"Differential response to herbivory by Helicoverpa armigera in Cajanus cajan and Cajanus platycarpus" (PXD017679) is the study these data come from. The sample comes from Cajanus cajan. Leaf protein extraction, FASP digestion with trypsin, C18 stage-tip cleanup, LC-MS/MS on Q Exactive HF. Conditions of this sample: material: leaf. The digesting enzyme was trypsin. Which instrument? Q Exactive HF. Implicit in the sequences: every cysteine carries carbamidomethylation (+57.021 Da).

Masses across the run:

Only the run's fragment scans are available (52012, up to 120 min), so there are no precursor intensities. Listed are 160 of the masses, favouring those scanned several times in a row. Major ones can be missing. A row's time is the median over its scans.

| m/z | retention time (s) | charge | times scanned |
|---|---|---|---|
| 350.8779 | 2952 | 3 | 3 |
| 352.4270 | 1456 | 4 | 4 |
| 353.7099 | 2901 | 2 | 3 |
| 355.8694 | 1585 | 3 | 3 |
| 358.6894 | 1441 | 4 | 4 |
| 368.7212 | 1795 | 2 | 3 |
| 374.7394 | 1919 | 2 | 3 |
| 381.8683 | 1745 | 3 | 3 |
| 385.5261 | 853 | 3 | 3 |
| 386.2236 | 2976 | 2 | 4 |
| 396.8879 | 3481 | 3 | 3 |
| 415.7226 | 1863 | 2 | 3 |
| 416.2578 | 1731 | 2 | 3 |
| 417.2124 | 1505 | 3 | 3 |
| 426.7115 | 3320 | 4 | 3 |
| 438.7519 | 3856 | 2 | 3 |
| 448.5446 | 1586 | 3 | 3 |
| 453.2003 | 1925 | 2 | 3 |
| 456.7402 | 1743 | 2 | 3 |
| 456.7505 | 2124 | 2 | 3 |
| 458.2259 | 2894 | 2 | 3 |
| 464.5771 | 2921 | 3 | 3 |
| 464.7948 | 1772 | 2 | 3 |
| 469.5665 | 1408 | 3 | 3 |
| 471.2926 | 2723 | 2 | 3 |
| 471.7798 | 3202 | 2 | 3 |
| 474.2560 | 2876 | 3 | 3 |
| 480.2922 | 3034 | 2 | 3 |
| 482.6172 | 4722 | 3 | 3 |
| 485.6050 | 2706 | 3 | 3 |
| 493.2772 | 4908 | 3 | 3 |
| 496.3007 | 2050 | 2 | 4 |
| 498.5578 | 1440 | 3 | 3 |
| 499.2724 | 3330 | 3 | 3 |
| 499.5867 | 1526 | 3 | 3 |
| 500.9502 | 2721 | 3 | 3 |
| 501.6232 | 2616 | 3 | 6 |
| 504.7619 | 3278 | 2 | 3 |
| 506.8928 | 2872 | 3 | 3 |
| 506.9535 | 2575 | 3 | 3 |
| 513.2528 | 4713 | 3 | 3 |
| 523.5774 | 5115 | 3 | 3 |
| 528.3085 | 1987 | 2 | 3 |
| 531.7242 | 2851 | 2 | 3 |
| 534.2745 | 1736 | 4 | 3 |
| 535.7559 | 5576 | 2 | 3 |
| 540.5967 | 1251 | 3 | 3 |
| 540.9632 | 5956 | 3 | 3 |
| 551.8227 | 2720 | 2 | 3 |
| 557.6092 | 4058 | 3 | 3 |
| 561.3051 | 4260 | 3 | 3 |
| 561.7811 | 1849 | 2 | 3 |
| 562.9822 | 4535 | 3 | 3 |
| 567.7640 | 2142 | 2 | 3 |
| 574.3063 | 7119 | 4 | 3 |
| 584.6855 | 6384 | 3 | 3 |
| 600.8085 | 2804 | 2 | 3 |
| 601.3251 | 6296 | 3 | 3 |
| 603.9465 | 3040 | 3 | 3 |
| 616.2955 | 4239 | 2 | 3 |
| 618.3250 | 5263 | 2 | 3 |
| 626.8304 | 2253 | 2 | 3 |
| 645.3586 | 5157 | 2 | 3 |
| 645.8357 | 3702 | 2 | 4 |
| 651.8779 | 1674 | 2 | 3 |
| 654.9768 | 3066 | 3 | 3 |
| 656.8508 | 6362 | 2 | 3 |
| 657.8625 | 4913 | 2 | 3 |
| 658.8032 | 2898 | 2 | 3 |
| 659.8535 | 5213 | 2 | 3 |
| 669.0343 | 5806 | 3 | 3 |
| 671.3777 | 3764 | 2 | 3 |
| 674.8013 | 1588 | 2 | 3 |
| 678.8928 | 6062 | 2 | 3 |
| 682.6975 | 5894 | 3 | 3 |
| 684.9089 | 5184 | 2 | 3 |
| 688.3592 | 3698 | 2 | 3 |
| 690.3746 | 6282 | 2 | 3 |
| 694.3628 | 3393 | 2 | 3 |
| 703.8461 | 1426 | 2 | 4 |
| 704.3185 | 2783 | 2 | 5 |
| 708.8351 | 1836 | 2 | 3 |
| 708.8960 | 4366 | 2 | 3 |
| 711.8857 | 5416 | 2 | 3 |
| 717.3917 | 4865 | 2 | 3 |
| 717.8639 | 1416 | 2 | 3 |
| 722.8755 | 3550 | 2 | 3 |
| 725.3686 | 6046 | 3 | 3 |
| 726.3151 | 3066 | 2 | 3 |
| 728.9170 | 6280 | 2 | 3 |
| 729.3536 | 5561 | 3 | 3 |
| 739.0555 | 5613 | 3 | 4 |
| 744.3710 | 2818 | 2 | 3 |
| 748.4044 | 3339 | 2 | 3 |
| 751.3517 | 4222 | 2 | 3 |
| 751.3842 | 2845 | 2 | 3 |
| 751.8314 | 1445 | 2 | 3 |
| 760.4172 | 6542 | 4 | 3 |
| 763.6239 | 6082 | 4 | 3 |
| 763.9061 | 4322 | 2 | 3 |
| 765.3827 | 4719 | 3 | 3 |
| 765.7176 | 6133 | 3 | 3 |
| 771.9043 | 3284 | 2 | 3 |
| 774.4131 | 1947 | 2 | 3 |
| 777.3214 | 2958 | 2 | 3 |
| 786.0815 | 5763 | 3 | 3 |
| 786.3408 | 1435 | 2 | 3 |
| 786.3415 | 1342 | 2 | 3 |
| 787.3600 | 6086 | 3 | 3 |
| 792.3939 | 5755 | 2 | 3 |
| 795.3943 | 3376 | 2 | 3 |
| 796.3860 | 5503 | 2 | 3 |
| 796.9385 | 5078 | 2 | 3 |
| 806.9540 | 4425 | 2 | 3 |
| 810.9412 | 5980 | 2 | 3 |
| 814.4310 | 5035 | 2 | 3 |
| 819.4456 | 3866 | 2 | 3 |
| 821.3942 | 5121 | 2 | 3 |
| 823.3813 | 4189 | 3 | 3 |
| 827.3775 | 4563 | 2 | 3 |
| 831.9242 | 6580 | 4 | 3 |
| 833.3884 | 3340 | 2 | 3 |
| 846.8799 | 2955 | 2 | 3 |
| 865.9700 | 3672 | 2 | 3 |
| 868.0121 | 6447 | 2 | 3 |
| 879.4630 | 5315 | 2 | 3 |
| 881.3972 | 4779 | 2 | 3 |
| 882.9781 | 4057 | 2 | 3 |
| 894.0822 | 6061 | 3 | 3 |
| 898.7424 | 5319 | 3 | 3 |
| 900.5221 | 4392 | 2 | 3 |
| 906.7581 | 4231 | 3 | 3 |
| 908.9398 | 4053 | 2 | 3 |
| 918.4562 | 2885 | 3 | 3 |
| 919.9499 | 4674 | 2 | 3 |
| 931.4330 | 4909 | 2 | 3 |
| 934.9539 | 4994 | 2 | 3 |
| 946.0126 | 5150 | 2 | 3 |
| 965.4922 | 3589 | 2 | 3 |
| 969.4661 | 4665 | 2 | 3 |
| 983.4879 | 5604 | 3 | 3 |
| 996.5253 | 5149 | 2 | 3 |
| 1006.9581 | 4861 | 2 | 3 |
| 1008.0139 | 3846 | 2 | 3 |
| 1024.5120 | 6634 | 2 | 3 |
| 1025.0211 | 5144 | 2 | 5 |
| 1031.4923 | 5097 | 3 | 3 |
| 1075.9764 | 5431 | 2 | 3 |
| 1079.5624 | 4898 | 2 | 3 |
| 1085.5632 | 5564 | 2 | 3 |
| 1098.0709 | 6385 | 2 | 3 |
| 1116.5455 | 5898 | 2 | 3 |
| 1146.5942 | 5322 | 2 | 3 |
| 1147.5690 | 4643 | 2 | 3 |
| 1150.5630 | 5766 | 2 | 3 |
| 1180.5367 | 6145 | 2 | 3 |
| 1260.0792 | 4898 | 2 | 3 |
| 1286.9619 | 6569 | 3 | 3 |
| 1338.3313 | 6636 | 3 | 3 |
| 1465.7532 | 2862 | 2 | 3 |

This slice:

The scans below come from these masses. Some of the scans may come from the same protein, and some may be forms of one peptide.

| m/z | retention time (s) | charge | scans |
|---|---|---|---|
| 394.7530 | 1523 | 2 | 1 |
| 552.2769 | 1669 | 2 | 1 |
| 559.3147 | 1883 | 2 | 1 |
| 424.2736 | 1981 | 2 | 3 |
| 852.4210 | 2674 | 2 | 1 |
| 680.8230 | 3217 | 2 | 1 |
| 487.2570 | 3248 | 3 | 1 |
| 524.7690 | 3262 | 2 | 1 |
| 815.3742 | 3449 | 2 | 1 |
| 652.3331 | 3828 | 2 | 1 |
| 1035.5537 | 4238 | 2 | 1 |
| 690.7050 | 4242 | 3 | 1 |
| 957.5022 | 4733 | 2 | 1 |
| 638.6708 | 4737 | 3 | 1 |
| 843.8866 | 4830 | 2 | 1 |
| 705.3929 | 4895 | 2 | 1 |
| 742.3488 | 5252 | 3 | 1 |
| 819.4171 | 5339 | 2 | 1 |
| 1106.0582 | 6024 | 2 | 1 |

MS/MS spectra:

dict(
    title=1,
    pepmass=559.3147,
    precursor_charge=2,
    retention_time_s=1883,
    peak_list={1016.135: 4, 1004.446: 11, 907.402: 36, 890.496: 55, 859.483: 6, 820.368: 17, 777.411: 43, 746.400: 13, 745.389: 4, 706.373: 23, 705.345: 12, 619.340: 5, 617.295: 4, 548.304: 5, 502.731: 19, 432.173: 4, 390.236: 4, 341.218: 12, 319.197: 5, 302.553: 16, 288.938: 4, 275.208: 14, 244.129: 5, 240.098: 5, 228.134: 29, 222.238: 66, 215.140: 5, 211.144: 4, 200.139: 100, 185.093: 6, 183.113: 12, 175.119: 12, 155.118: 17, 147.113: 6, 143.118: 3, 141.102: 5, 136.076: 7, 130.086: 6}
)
Top hit: NILASASADKK - very strong, 99%
Protein: WD repeat-containing protein C17D11.16 (KK1_030217, A0A151S070)
Fragment annotation: 130.086 is y1-NH3; 147.113 is y1; 200.139 is a2; 228.134 is b2; 244.129 is DK internal; 275.208 is y2; 341.218 is b3; 390.236 is y3; 548.304 is y5; 619.340 is y6; 706.373 is y7; 777.411 is y8; 890.496 is y9
Another precursor seems to contribute: IPSDGVDDATK (2+, m/z 559.27): 211.144 is b2; 319.197 is y3; 705.345 is y7; 820.368 is y8; 907.402 is y9

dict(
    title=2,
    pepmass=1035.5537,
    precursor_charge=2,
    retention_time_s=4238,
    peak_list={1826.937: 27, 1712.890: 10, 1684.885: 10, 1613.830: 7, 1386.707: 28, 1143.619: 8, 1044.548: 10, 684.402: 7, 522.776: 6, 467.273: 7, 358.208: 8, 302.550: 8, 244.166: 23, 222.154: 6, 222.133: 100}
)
Top hit: RNPVLTEYAVQDLNVNPK - strong, 90%
Protein: Methyltransferase type 11 domain-containing protein (KK1_036878, A0A151RGU5)
Fragment annotation: 244.166 is y2; 358.208 is y3; 467.273 is b4; 522.776 is b9++; 684.402 is y6; 1044.548 is b9; 1143.619 is b10; 1386.707 is b12; 1613.830 is b14; 1684.885 is y15-H2O; 1712.890 is b15; 1826.937 is b16

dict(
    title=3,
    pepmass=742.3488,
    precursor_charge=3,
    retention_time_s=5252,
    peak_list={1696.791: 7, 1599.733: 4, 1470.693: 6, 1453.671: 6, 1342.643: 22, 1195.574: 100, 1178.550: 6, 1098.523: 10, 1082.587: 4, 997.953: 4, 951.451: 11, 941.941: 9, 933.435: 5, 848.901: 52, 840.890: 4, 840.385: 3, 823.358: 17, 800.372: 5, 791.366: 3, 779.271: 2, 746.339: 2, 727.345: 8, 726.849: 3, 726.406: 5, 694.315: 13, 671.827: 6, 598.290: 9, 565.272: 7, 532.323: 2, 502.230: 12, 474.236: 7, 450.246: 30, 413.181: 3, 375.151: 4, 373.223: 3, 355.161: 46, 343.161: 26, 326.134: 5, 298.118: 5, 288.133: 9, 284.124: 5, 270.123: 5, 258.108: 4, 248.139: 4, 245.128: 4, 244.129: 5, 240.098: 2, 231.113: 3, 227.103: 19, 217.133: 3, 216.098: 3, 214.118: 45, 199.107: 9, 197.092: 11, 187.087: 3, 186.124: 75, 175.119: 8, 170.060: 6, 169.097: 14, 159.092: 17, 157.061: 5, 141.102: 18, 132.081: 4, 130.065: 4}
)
Top hit: NVEWPEQFPFKEEDFQR - very strong, 99%
Protein: Methyltransferase type 11 domain-containing protein (KK1_036878, A0A151RGU5)
Fragment annotation: 159.092 is Imm-W; 175.119 is y1; 186.124 is a2; 197.092 is b2-NH3; 199.107 is PE-CO internal; 214.118 is b2; 217.133 is FP-CO internal; 227.103 is PE internal; 240.098 is EQ-H2O internal; 245.128 is FP internal; 258.108 is EQ internal; 326.134 is b3-NH3; 343.161 is b3; 355.161 is PEQ internal; 373.223 is PFK internal; 413.181 is EWP internal; 450.246 is y3; 502.230 is PEQF internal; 565.272 is y4; 598.290 is y9++; 671.827 is y10++; 694.315 is y5; 726.849 is y11-H2O++; 727.345 is y11-NH3++; 746.339 is PFKEED internal; 791.366 is y12-H2O++; 800.372 is y12++; 823.358 is y6; 840.385 is y13-NH3++; 840.890 is y13-NH3++ isotope; 848.901 is y13++; 933.435 is y7-H2O; 941.941 is y14++; 951.451 is y7; 997.953 is y15-NH3++; 1098.523 is y8; 1178.550 is y9-NH3; 1195.574 is y9; 1342.643 is y10; 1453.671 is y11-NH3; 1470.693 is y11; 1599.733 is y12; 1696.791 is y13

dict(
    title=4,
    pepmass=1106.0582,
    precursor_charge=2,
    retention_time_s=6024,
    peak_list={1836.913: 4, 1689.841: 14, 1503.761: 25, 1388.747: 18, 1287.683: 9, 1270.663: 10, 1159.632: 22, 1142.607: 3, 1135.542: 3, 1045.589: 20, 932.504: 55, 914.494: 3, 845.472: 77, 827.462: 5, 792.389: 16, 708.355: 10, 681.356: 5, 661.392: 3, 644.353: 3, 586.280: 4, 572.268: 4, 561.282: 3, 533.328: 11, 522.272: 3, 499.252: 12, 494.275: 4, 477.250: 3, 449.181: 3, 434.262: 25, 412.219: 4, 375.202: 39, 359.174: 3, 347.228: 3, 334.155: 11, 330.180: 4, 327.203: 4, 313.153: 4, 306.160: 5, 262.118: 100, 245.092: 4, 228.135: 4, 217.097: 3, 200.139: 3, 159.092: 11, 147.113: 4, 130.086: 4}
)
Top hit: not identified

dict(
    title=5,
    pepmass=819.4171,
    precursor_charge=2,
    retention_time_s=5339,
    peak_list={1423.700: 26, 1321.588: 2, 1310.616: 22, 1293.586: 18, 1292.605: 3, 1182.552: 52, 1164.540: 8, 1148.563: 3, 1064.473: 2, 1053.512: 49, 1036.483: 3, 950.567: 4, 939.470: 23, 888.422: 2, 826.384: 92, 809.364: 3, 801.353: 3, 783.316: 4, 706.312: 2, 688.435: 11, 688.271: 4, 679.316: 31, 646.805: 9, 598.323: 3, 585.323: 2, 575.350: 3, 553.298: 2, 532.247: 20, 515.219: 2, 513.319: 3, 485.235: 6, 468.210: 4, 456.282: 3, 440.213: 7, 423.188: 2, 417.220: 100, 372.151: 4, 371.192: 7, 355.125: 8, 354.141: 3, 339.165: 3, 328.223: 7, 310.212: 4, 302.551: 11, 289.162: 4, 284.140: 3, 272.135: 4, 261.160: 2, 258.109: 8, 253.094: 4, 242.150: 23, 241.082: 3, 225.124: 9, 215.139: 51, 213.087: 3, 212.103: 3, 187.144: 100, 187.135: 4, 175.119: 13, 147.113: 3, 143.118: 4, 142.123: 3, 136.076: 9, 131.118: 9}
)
Top hit: TILQENIFFDGANR - very strong, 99%
Protein: CYTH domain-containing protein (KK1_027419, A0A151S7L9)
Fragment annotation: 175.119 is y1; 187.144 is a2; 215.139 is b2; 242.150 is LQ internal; 258.109 is QE internal; 261.160 is IF internal; 272.135 is y2-NH3; 289.162 is y2; 310.212 is b3-H2O; 328.223 is b3; 354.141 is QEN-H2O internal; 371.192 is LQE internal; 372.151 is QEN internal; 417.220 is y4; 456.282 is b4; 485.235 is LQEN internal; 515.219 is y5-NH3; 532.247 is y5; 585.323 is b5; 646.805 is y11-H2O++; 679.316 is y6; 809.364 is y7-NH3; 826.384 is y7; 939.470 is y8; 1036.483 is y9-NH3; 1053.512 is y9; 1164.540 is y10-H2O; 1182.552 is y10; 1292.605 is y11-H2O; 1293.586 is y11-NH3; 1310.616 is y11; 1423.700 is y12

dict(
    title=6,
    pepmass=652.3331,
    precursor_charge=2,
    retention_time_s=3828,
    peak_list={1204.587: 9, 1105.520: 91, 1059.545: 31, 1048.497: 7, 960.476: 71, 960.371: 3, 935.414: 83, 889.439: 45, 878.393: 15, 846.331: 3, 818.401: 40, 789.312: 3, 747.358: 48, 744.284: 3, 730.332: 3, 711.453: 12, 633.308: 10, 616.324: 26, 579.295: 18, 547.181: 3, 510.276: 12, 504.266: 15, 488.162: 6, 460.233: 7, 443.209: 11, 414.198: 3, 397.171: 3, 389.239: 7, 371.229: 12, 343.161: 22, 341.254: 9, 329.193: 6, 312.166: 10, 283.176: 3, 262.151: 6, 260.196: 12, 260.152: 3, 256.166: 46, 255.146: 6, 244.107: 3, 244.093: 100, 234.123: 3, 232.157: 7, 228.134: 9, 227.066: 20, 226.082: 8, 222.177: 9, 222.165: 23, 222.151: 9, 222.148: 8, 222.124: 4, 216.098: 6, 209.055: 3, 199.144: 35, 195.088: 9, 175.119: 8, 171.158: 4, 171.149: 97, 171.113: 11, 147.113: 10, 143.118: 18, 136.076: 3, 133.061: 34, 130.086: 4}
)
Top hit: VVGLGMNEDELK - very strong, 99%
Protein: Methyltransferase type 11 domain-containing protein (KK1_036878, A0A151RGU5)
Fragment annotation: 130.086 is y1-NH3; 143.118 is GL-CO internal; 147.113 is y1; 171.113 is GL internal; 171.149 is a2; 199.144 is b2; 228.134 is GLG internal; 256.166 is b3; 260.196 is y2; 371.229 is y3-H2O; 389.239 is y3; 488.162 is NEDE internal; 504.266 is y4; 633.308 is y5; 730.332 is y6-NH3; 747.358 is y6; 878.393 is y7; 935.414 is y8; 1048.497 is y9; 1105.520 is y10; 1204.587 is y11
Another precursor seems to contribute: DQVAAAMGVMGPR (2+, m/z 651.82): 175.119 is y1; 244.093 is b2; 329.193 is y3; 343.161 is b3; 414.198 is b4; 460.233 is y4; 616.324 is y6; 818.401 is y8; 889.439 is y9; 960.476 is y10; 1059.545 is y11

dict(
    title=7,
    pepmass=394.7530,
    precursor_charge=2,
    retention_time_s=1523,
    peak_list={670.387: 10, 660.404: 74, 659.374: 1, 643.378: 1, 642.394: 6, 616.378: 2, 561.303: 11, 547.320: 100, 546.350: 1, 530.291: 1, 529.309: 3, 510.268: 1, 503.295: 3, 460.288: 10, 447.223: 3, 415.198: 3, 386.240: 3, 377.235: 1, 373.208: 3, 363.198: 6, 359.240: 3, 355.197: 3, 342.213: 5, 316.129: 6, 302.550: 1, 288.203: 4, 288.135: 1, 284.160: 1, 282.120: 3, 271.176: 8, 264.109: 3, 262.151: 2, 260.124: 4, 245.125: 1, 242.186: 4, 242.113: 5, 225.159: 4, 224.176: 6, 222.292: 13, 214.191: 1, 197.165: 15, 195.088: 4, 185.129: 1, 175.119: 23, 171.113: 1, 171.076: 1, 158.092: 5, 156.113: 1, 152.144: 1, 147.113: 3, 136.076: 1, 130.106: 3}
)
Top hit: KLSTALR - very strong, 98%
Protein: Methyltransferase type 11 domain-containing protein (KK1_036878, A0A151RGU5)
Fragment annotation: 158.092 is y1-NH3; 175.119 is y1; 185.129 is AL internal; 214.191 is a2; 224.176 is b2-H2O; 225.159 is b2-NH3; 242.113 is STA-H2O internal; 242.186 is b2; 260.124 is STA internal; 271.176 is y2-NH3; 288.203 is y2; 342.213 is y3-NH3; 359.240 is y3; 373.208 is LSTA internal; 386.240 is p-NH3++; 460.288 is y4; 529.309 is y5-H2O; 530.291 is y5-NH3; 547.320 is y5; 642.394 is y6-H2O; 643.378 is y6-NH3; 660.404 is y6

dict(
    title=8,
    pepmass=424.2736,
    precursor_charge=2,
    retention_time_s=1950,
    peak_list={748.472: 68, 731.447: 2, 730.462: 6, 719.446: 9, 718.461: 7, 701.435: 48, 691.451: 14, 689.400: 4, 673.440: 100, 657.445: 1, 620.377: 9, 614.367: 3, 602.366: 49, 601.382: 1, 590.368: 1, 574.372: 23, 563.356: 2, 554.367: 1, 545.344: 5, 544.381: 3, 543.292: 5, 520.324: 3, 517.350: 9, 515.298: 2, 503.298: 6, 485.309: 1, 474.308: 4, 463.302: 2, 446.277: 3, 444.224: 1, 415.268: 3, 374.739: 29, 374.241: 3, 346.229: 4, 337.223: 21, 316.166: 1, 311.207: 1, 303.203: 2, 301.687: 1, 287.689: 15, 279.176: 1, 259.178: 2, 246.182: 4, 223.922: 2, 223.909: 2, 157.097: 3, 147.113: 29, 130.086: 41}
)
Top hit: VKINFVK - moderate, 80%
Protein: CCHC-type domain-containing protein (KK1_024819, A0A151SEI0), if the peptide is right
Fragment annotation: 130.086 is y1-NH3; 147.113 is y1; 246.182 is y2; 301.687 is b5++; 374.739 is y6++; 415.268 is p-H2O++; 503.298 is KINF internal; 574.372 is a5; 602.366 is b5; 620.377 is y5; 673.440 is a6; 701.435 is b6; 731.447 is y6-NH3; 748.472 is y6

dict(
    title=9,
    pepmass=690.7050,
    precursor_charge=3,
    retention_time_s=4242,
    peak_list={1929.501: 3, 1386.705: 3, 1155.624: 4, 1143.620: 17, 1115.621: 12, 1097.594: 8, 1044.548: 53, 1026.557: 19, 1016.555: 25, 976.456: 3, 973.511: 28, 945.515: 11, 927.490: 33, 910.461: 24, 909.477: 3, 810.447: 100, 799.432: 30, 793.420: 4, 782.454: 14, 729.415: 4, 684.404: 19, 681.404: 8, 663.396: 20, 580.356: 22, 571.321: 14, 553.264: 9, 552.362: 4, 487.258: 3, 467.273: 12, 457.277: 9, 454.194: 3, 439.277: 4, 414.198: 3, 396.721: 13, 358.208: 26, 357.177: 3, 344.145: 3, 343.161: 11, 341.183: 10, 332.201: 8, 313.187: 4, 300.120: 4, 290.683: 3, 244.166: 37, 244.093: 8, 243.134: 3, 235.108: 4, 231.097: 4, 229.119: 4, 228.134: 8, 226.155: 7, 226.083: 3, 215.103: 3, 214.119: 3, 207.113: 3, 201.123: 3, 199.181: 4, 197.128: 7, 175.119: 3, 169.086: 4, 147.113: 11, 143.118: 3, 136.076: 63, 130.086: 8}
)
Same neutral mass as scan 2, at another charge and at about the same time. Shared peaks include that scan's b4, b9, b10, b12, y2, y3 and y6.
Top hit: RNPVLTEYAVQDLNVNPK - very strong, 99%
Protein: Methyltransferase type 11 domain-containing protein (KK1_036878, A0A151RGU5)
Fragment annotation: 130.086 is y1-NH3; 136.076 is Imm-Y; 147.113 is y1; 197.128 is PV internal; 201.123 is DL-CO internal; 207.113 is YA-CO internal; 214.119 is NV internal; 226.155 is y2-H2O; 228.134 is VQ internal; 229.119 is DL internal; 231.097 is TE internal; 235.108 is YA internal; 244.093 is QD internal; 244.166 is y2; 290.683 is b5++; 332.201 is b6-H2O++; 341.183 is y3-NH3; 343.161 is VQD internal; 357.177 is QDL internal; 358.208 is y3; 396.721 is b7-H2O++; 414.198 is AVQD internal; 439.277 is a4; 457.277 is y4; 467.273 is b4; 487.258 is b8++; 552.362 is a5; 571.321 is y5; 580.356 is b5; 663.396 is b6-H2O; 681.404 is b6; 684.404 is y6; 782.454 is a7; 793.420 is b7-NH3; 799.432 is y7; 810.447 is b7; 909.477 is y8-H2O; 910.461 is y8-NH3; 927.490 is y8; 945.515 is a8; 973.511 is b8; 1016.555 is a9; 1026.557 is y9; 1044.548 is b9; 1097.594 is y10; 1115.621 is a10; 1143.620 is b10; 1386.705 is b12

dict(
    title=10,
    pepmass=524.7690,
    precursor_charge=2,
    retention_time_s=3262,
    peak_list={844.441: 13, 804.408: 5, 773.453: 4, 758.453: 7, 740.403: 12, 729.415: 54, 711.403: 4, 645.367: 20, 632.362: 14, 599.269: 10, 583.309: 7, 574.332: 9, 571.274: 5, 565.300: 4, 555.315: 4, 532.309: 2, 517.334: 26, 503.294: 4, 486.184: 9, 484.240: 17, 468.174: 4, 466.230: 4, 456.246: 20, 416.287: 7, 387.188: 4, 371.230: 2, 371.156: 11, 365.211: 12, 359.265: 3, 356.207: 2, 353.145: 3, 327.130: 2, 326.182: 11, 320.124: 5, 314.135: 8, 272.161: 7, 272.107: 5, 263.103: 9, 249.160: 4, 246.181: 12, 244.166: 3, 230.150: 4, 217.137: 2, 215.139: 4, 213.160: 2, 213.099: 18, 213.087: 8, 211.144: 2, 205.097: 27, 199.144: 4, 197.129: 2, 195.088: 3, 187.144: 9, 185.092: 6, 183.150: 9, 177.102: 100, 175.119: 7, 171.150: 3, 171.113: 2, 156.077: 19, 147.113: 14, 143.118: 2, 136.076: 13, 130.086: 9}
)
Top hit: GFDPDTGIVK - very strong, 99%
Protein: Scaffold protein Nfu/NifU N-terminal domain-containing protein (KK1_031292, A0A151RWY6)
Fragment annotation: 130.086 is y1-NH3; 143.118 is GI-CO internal; 147.113 is y1; 171.113 is GI internal; 177.102 is a2; 185.092 is DP-CO internal; 205.097 is b2; 213.087 is DP internal; 213.160 is IV internal; 246.181 is y2; 263.103 is FD internal; 272.161 is TGI internal; 314.135 is PDT internal; 320.124 is b3; 356.207 is y7-H2O++; 359.265 is y3; 365.211 is y7++; 371.156 is PDTG internal; 371.230 is TGIV internal; 387.188 is DTGI internal; 416.287 is y4; 484.240 is PDTGI internal; 517.334 is y5; 583.309 is PDTGIV internal; 632.362 is y6; 711.403 is y7-H2O; 729.415 is y7; 844.441 is y8

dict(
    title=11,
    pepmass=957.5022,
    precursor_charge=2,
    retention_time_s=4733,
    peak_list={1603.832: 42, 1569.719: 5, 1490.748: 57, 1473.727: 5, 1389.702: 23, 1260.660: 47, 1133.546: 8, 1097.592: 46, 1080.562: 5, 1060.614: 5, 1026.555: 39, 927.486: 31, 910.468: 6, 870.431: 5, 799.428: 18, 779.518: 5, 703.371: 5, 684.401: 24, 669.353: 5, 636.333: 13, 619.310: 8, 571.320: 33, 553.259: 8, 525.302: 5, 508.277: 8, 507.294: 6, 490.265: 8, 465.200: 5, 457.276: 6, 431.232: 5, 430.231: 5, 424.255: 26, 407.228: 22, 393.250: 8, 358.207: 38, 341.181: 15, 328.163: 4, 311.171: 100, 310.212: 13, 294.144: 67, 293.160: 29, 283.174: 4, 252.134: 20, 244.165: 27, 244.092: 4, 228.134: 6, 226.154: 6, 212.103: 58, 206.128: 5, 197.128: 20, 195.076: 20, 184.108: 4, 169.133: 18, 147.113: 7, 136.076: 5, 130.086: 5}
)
Against scan 2, this peptide measures about 156.10 Da lighter. The peaks in common include that scan's y2, y3 and y6. Moved by the same mass: scan 2's b4 to 311.171 (b3 here).
Top hit: NPVLTEYAVQDLNVNPK - very strong, 99%
Protein: Methyltransferase type 11 domain-containing protein (KK1_036878, A0A151RGU5)
Fragment annotation: 130.086 is y1-NH3; 136.076 is Imm-Y; 147.113 is y1; 169.133 is PV-CO internal; 184.108 is a2; 195.076 is b2-NH3; 197.128 is PV internal; 212.103 is b2; 226.154 is y2-H2O; 228.134 is VQ internal; 244.092 is QD internal; 244.165 is y2; 283.174 is a3; 293.160 is b3-H2O; 294.144 is b3-NH3; 310.212 is PVL internal; 311.171 is b3; 328.163 is NVN internal; 341.181 is y3-NH3; 358.207 is y3; 407.228 is b4-NH3; 424.255 is b4; 457.276 is y4; 465.200 is TEYA internal; 507.294 is b5-H2O; 508.277 is b5-NH3; 525.302 is b5; 571.320 is y5; 636.333 is b6-H2O; 684.401 is y6; 799.428 is y7; 870.431 is b8-H2O; 910.468 is y8-NH3; 927.486 is y8; 1026.555 is y9; 1080.562 is y10-NH3; 1097.592 is y10; 1260.660 is y11; 1389.702 is y12; 1473.727 is y13-NH3; 1490.748 is y13; 1603.832 is y14

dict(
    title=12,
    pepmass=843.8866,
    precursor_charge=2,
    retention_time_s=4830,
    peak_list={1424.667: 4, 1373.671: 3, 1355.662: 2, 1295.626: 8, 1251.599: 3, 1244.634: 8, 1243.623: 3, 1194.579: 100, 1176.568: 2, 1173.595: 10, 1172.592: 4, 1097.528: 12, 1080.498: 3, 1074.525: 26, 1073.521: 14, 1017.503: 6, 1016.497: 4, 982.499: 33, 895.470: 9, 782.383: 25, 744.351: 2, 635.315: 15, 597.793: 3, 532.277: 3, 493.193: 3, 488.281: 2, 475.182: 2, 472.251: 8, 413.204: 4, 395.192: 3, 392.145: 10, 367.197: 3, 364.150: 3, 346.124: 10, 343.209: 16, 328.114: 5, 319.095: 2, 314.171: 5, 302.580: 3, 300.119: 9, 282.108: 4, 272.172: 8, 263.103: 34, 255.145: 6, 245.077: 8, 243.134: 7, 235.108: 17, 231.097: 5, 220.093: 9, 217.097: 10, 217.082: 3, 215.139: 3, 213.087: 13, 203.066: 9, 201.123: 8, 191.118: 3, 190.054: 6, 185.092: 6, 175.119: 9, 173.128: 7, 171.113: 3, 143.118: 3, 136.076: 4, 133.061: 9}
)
Top hit: FDETPDSLFYEAPR - very strong, 99%
Protein: Methyltransferase type 11 domain-containing protein (KK1_036878, A0A151RGU5)
Fragment annotation: 136.076 is Imm-Y; 173.128 is SL-CO internal; 175.119 is y1; 185.092 is PD-CO internal; 201.123 is SL internal; 203.066 is DS internal; 213.087 is PD internal; 217.082 is DE-CO internal; 231.097 is ET internal; 235.108 is a2; 245.077 is DE internal; 255.145 is y2-NH3; 263.103 is b2; 272.172 is y2; 282.108 is PDS-H2O internal; 300.119 is PDS internal; 328.114 is DET-H2O internal; 343.209 is y3; 346.124 is DET internal; 364.150 is a3; 392.145 is b3; 413.204 is PDSL internal; 472.251 is y4; 475.182 is b4-H2O; 493.193 is b4; 597.793 is y10++; 635.315 is y5; 782.383 is y6; 895.470 is y7; 982.499 is y8; 1080.498 is y9-NH3; 1097.528 is y9; 1176.568 is y10-H2O; 1194.579 is y10; 1295.626 is y11; 1424.667 is y12

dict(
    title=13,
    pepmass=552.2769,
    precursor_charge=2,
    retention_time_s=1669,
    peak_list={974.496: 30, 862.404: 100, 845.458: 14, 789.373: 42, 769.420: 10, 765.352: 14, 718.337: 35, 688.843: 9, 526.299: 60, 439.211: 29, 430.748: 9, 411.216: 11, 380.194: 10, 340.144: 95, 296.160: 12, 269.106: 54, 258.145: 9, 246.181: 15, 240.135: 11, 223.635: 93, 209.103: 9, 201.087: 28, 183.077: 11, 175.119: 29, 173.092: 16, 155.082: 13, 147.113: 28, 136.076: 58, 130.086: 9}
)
Top hit: no peptide assigned

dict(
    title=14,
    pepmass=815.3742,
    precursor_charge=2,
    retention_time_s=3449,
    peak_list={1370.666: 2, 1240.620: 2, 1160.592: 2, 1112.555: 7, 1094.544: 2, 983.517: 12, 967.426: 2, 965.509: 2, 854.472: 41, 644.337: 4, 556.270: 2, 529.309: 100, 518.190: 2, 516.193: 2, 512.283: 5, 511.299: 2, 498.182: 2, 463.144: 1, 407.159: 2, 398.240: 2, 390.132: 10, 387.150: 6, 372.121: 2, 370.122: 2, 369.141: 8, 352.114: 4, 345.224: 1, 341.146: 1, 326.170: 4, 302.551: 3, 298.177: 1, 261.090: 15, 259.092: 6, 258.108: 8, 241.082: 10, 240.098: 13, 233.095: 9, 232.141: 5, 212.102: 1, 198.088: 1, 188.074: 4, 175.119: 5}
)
Top hit: MEEQEEPLDPSLGR - very strong, 99%
Protein: CYTH domain-containing protein (KK1_027419, A0A151S7L9)
Fragment annotation: 175.119 is y1; 232.141 is y2; 233.095 is a2; 240.098 is EQ-H2O internal; 241.082 is EE-H2O internal; 258.108 is EQ internal; 259.092 is EE internal; 261.090 is b2; 298.177 is PSL internal; 326.170 is PLD internal; 345.224 is y3; 369.141 is EEQ-H2O internal; 372.121 is b3-H2O; 387.150 is EEQ internal; 390.132 is b3; 511.299 is y5-H2O; 512.283 is y5-NH3; 516.193 is EEQE internal; 518.190 is b4; 529.309 is y5; 644.337 is y6; 854.472 is y8; 965.509 is y9-H2O; 983.517 is y9; 1094.544 is y10-H2O; 1112.555 is y10; 1240.620 is y11

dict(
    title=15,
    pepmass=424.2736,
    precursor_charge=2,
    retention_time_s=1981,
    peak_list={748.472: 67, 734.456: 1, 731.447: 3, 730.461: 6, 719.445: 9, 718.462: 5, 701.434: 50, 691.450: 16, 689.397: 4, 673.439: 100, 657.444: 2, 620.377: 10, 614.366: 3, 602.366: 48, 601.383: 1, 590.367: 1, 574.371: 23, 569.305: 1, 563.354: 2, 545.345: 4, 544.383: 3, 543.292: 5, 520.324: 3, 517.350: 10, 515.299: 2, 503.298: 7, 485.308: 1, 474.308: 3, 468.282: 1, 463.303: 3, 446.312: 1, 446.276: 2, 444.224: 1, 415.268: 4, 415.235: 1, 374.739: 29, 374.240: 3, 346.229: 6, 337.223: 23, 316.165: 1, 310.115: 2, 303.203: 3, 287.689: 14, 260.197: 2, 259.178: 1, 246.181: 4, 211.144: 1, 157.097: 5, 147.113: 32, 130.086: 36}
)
Top hit: VKINFVK - strong, 85%
Protein: CCHC-type domain-containing protein (KK1_024819, A0A151SEI0)
Fragment annotation: 130.086 is y1-NH3; 147.113 is y1; 211.144 is b2-NH3; 246.181 is y2; 374.739 is y6++; 415.268 is p-H2O++; 503.298 is KINF internal; 574.371 is a5; 602.366 is b5; 620.377 is y5; 673.439 is a6; 701.434 is b6; 731.447 is y6-NH3; 748.472 is y6

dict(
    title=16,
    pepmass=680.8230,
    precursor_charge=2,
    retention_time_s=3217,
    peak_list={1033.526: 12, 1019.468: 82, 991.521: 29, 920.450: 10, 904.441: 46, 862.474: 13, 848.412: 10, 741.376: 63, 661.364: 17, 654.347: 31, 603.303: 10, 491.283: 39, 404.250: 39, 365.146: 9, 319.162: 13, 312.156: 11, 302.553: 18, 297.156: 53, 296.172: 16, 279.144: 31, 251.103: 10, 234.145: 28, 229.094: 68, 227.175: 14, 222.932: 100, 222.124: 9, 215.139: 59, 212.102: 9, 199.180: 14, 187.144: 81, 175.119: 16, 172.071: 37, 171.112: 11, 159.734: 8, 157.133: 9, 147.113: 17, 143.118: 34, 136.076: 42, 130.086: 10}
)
Top hit: GNGIDYSYSGLSK - very strong, 99%
Protein: CYTH domain-containing protein (KK1_027419, A0A151S7L9)
Fragment annotation: 130.086 is y1-NH3; 136.076 is Imm-Y; 143.118 is GI-CO internal; 147.113 is y1; 171.112 is GI internal; 172.071 is b2; 229.094 is b3; 234.145 is y2; 251.103 is YS internal; 319.162 is y6-NH3++; 404.250 is y4; 491.283 is y5; 654.347 is y6; 741.376 is y7; 904.441 is y8; 1019.468 is y9

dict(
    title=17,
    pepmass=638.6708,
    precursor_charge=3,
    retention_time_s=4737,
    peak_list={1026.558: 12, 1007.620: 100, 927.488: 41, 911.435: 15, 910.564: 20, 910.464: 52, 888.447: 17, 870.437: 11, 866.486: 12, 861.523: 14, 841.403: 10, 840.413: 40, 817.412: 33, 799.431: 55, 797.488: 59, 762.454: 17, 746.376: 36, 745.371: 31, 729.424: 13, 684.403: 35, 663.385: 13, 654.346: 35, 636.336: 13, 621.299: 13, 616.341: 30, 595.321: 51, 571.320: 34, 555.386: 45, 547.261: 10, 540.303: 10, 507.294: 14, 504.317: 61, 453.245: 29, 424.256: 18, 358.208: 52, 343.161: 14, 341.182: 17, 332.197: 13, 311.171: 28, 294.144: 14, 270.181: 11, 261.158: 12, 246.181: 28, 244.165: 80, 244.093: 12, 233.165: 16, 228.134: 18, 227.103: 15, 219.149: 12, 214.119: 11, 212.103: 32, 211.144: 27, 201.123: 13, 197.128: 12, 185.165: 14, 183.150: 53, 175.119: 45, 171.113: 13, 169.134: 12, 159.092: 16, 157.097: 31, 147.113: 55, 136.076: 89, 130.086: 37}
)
Same neutral mass as scan 11, at another charge and at about the same time. The peaks in common include scan 11's y1, y2, y3, y5, y6, y7, y8 and y9.
Top hit: NPVLTEYAVQDLNVNPK - very strong, 99%
Protein: Methyltransferase type 11 domain-containing protein (KK1_036878, A0A151RGU5)
Fragment annotation: 130.086 is y1-NH3; 136.076 is Imm-Y; 147.113 is y1; 169.134 is PV-CO internal; 171.113 is AV internal; 197.128 is PV internal; 212.103 is b2; 214.119 is NV internal; 228.134 is VQ internal; 244.093 is QD internal; 244.165 is y2; 294.144 is b3-NH3; 311.171 is b3; 341.182 is y3-NH3; 343.161 is VQD internal; 358.208 is y3; 424.256 is b4; 507.294 is b5-H2O; 540.303 is PVLTE internal; 571.320 is y5; 636.336 is b6-H2O; 654.346 is b6; 684.403 is y6; 799.431 is y7; 817.412 is b7; 870.437 is b8-H2O; 888.447 is b8; 910.464 is y8-NH3; 927.488 is y8; 1026.558 is y9
Another precursor seems to contribute: GVLPLNQPIVVK (2+, m/z 638.90): 157.097 is b2; 246.181 is y2; 270.181 is b3; 555.386 is y5; 797.488 is y7; 1007.620 is y9

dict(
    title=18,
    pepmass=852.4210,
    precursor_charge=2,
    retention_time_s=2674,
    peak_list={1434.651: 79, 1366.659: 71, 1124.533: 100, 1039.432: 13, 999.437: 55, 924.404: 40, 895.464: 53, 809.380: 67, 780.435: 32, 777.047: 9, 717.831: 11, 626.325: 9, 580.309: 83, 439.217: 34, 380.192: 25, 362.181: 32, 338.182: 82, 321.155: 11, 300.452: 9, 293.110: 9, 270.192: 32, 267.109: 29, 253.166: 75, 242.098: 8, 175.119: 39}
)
Top hit: IRPAVQDDGGDIEYR - very strong, 99%
Protein: Scaffold protein Nfu/NifU N-terminal domain-containing protein (KK1_031292, A0A151RWY6)
Fragment annotation: 175.119 is y1; 253.166 is b2-NH3; 270.192 is b2; 321.155 is y2-NH3; 338.182 is y2; 580.309 is y4; 717.831 is y13++; 780.435 is b7; 809.380 is y7; 895.464 is b8; 924.404 is y8; 1039.432 is y9; 1124.533 is b11; 1366.659 is b13; 1434.651 is y13

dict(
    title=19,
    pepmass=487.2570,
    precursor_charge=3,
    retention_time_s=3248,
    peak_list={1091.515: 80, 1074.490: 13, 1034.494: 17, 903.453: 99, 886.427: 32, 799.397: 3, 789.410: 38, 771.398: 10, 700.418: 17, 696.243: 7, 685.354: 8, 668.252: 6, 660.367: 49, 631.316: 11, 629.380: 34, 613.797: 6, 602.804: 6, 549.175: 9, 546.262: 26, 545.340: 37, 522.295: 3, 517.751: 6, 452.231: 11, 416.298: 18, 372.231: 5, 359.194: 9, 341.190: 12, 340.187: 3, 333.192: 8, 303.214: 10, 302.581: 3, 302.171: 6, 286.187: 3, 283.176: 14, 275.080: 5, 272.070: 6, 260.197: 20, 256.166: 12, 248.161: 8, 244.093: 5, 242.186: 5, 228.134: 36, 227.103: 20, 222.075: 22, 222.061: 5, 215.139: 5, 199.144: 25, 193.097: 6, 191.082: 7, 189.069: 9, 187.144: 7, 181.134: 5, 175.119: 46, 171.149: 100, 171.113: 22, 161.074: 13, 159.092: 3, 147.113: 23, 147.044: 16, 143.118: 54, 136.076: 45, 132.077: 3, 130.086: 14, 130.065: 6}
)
Compared with scan 6, this peptide measures about 156.10 Da heavier. Recurring here: that scan's b2 and b3. Shifted by that mass: that scan's y1 to 303.214 (y2 here), y2 to 416.298 (y3 here), y3 to 545.340 (y4 here), y4 to 660.367 (y5 here), y5 to 789.410 (y6 here).
Top hit: VVGLGMNEDELKR - very strong, 99%
Protein: Methyltransferase type 11 domain-containing protein (KK1_036878, A0A151RGU5)
Fragment annotation: 143.118 is GL-CO internal; 161.074 is GM-CO internal; 171.113 is GL internal; 171.149 is a2; 175.119 is y1; 181.134 is b2-H2O; 189.069 is GM internal; 199.144 is b2; 228.134 is GLG internal; 242.186 is LK internal; 244.093 is NE internal; 256.166 is b3; 286.187 is y2-NH3; 303.214 is y2; 416.298 is y3; 452.231 is y7++; 517.751 is y8++; 545.340 is y4; 546.262 is y9++; 602.804 is y10++; 631.316 is y11++; 660.367 is y5; 771.398 is y6-H2O; 789.410 is y6; 886.427 is y7-NH3; 903.453 is y7; 1034.494 is y8; 1074.490 is y9-NH3; 1091.515 is y9

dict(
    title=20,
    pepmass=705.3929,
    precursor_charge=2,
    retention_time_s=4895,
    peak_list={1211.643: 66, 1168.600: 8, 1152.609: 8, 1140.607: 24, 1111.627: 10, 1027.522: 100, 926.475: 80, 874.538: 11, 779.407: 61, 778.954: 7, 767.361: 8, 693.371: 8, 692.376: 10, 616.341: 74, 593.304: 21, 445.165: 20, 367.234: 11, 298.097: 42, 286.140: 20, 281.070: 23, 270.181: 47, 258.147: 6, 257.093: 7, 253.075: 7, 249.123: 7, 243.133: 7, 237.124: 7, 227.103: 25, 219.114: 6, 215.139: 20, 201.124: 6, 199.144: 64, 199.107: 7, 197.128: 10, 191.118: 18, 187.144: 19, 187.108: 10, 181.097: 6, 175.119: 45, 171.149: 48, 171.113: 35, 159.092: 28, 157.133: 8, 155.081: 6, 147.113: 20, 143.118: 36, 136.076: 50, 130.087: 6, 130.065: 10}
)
Top hit: VVALTFYPTVSGR - very strong, 99%
Protein: Uncharacterized protein C1093.03 family (KK1_032001, A0A151RV58)
Fragment annotation: 136.076 is Imm-Y; 143.118 is VA-CO internal; 171.113 is VA internal; 171.149 is a2; 175.119 is y1; 181.097 is PT-H2O internal; 187.108 is VS internal; 187.144 is LT-CO internal; 197.128 is LT-H2O internal; 199.107 is PT internal; 199.144 is b2; 201.124 is TV internal; 215.139 is LT internal; 249.123 is TF internal; 270.181 is b3; 616.341 is y6; 779.407 is y7; 926.475 is y8; 1027.522 is y9; 1140.607 is y10; 1211.643 is y11

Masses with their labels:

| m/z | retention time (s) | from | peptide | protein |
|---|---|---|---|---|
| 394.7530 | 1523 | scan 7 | KLSTALR | Methyltransferase type 11 domain-containing protein (A0A151RGU5) |
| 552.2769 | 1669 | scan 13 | unknown | - |
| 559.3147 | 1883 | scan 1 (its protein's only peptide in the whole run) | NILASASADKK | WD repeat-containing protein C17D11.16 (A0A151S070) (rests on one peptide) |
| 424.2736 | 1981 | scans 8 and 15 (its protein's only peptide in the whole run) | VKINFVK | CCHC-type domain-containing protein (A0A151SEI0) (rests on one peptide) |
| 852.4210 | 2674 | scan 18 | IRPAVQDDGGDIEYR | Scaffold protein Nfu/NifU N-terminal domain-containing protein (A0A151RWY6) |
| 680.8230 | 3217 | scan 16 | GNGIDYSYSGLSK | CYTH domain-containing protein (A0A151S7L9) |
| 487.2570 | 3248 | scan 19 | VVGLGMNEDELKR | Methyltransferase type 11 domain-containing protein (A0A151RGU5) |
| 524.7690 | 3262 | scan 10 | GFDPDTGIVK | Scaffold protein Nfu/NifU N-terminal domain-containing protein (A0A151RWY6) |
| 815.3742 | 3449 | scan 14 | MEEQEEPLDPSLGR | CYTH domain-containing protein (A0A151S7L9) |
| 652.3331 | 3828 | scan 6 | VVGLGMNEDELK | Methyltransferase type 11 domain-containing protein (A0A151RGU5) |
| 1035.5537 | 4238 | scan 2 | RNPVLTEYAVQDLNVNPK | Methyltransferase type 11 domain-containing protein (A0A151RGU5) |
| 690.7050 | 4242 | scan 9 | RNPVLTEYAVQDLNVNPK | Methyltransferase type 11 domain-containing protein (A0A151RGU5) |
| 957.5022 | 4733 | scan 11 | NPVLTEYAVQDLNVNPK | Methyltransferase type 11 domain-containing protein (A0A151RGU5) |
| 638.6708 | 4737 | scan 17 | NPVLTEYAVQDLNVNPK | Methyltransferase type 11 domain-containing protein (A0A151RGU5) |
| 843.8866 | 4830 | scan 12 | FDETPDSLFYEAPR | Methyltransferase type 11 domain-containing protein (A0A151RGU5) |
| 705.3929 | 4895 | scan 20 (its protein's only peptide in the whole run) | VVALTFYPTVSGR | Uncharacterized protein C1093.03 family (A0A151RV58) (rests on one peptide) |
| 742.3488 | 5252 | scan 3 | NVEWPEQFPFKEEDFQR | Methyltransferase type 11 domain-containing protein (A0A151RGU5) |
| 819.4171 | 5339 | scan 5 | TILQENIFFDGANR | CYTH domain-containing protein (A0A151S7L9) |
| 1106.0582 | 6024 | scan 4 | unknown | - |

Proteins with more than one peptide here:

- Scans 2, 3, 6, 7, 9, 11, 12, 17 and 19: 7 peptides of Methyltransferase type 11 domain-containing protein (KK1_036878, A0A151RGU5). These scans cover residues 84-114, 165-194 and 298-304 of its 311 residues.
- Scans 5, 14 and 16: 3 peptides of CYTH domain-containing protein (KK1_027419, A0A151S7L9). These scans cover residues 35-48, 84-97 and 184-196 of its 207 residues.
- Scans 10 and 18: 2 peptides of Scaffold protein Nfu/NifU N-terminal domain-containing protein (KK1_031292, A0A151RWY6). These scans cover residues 185-209 of its 262 residues.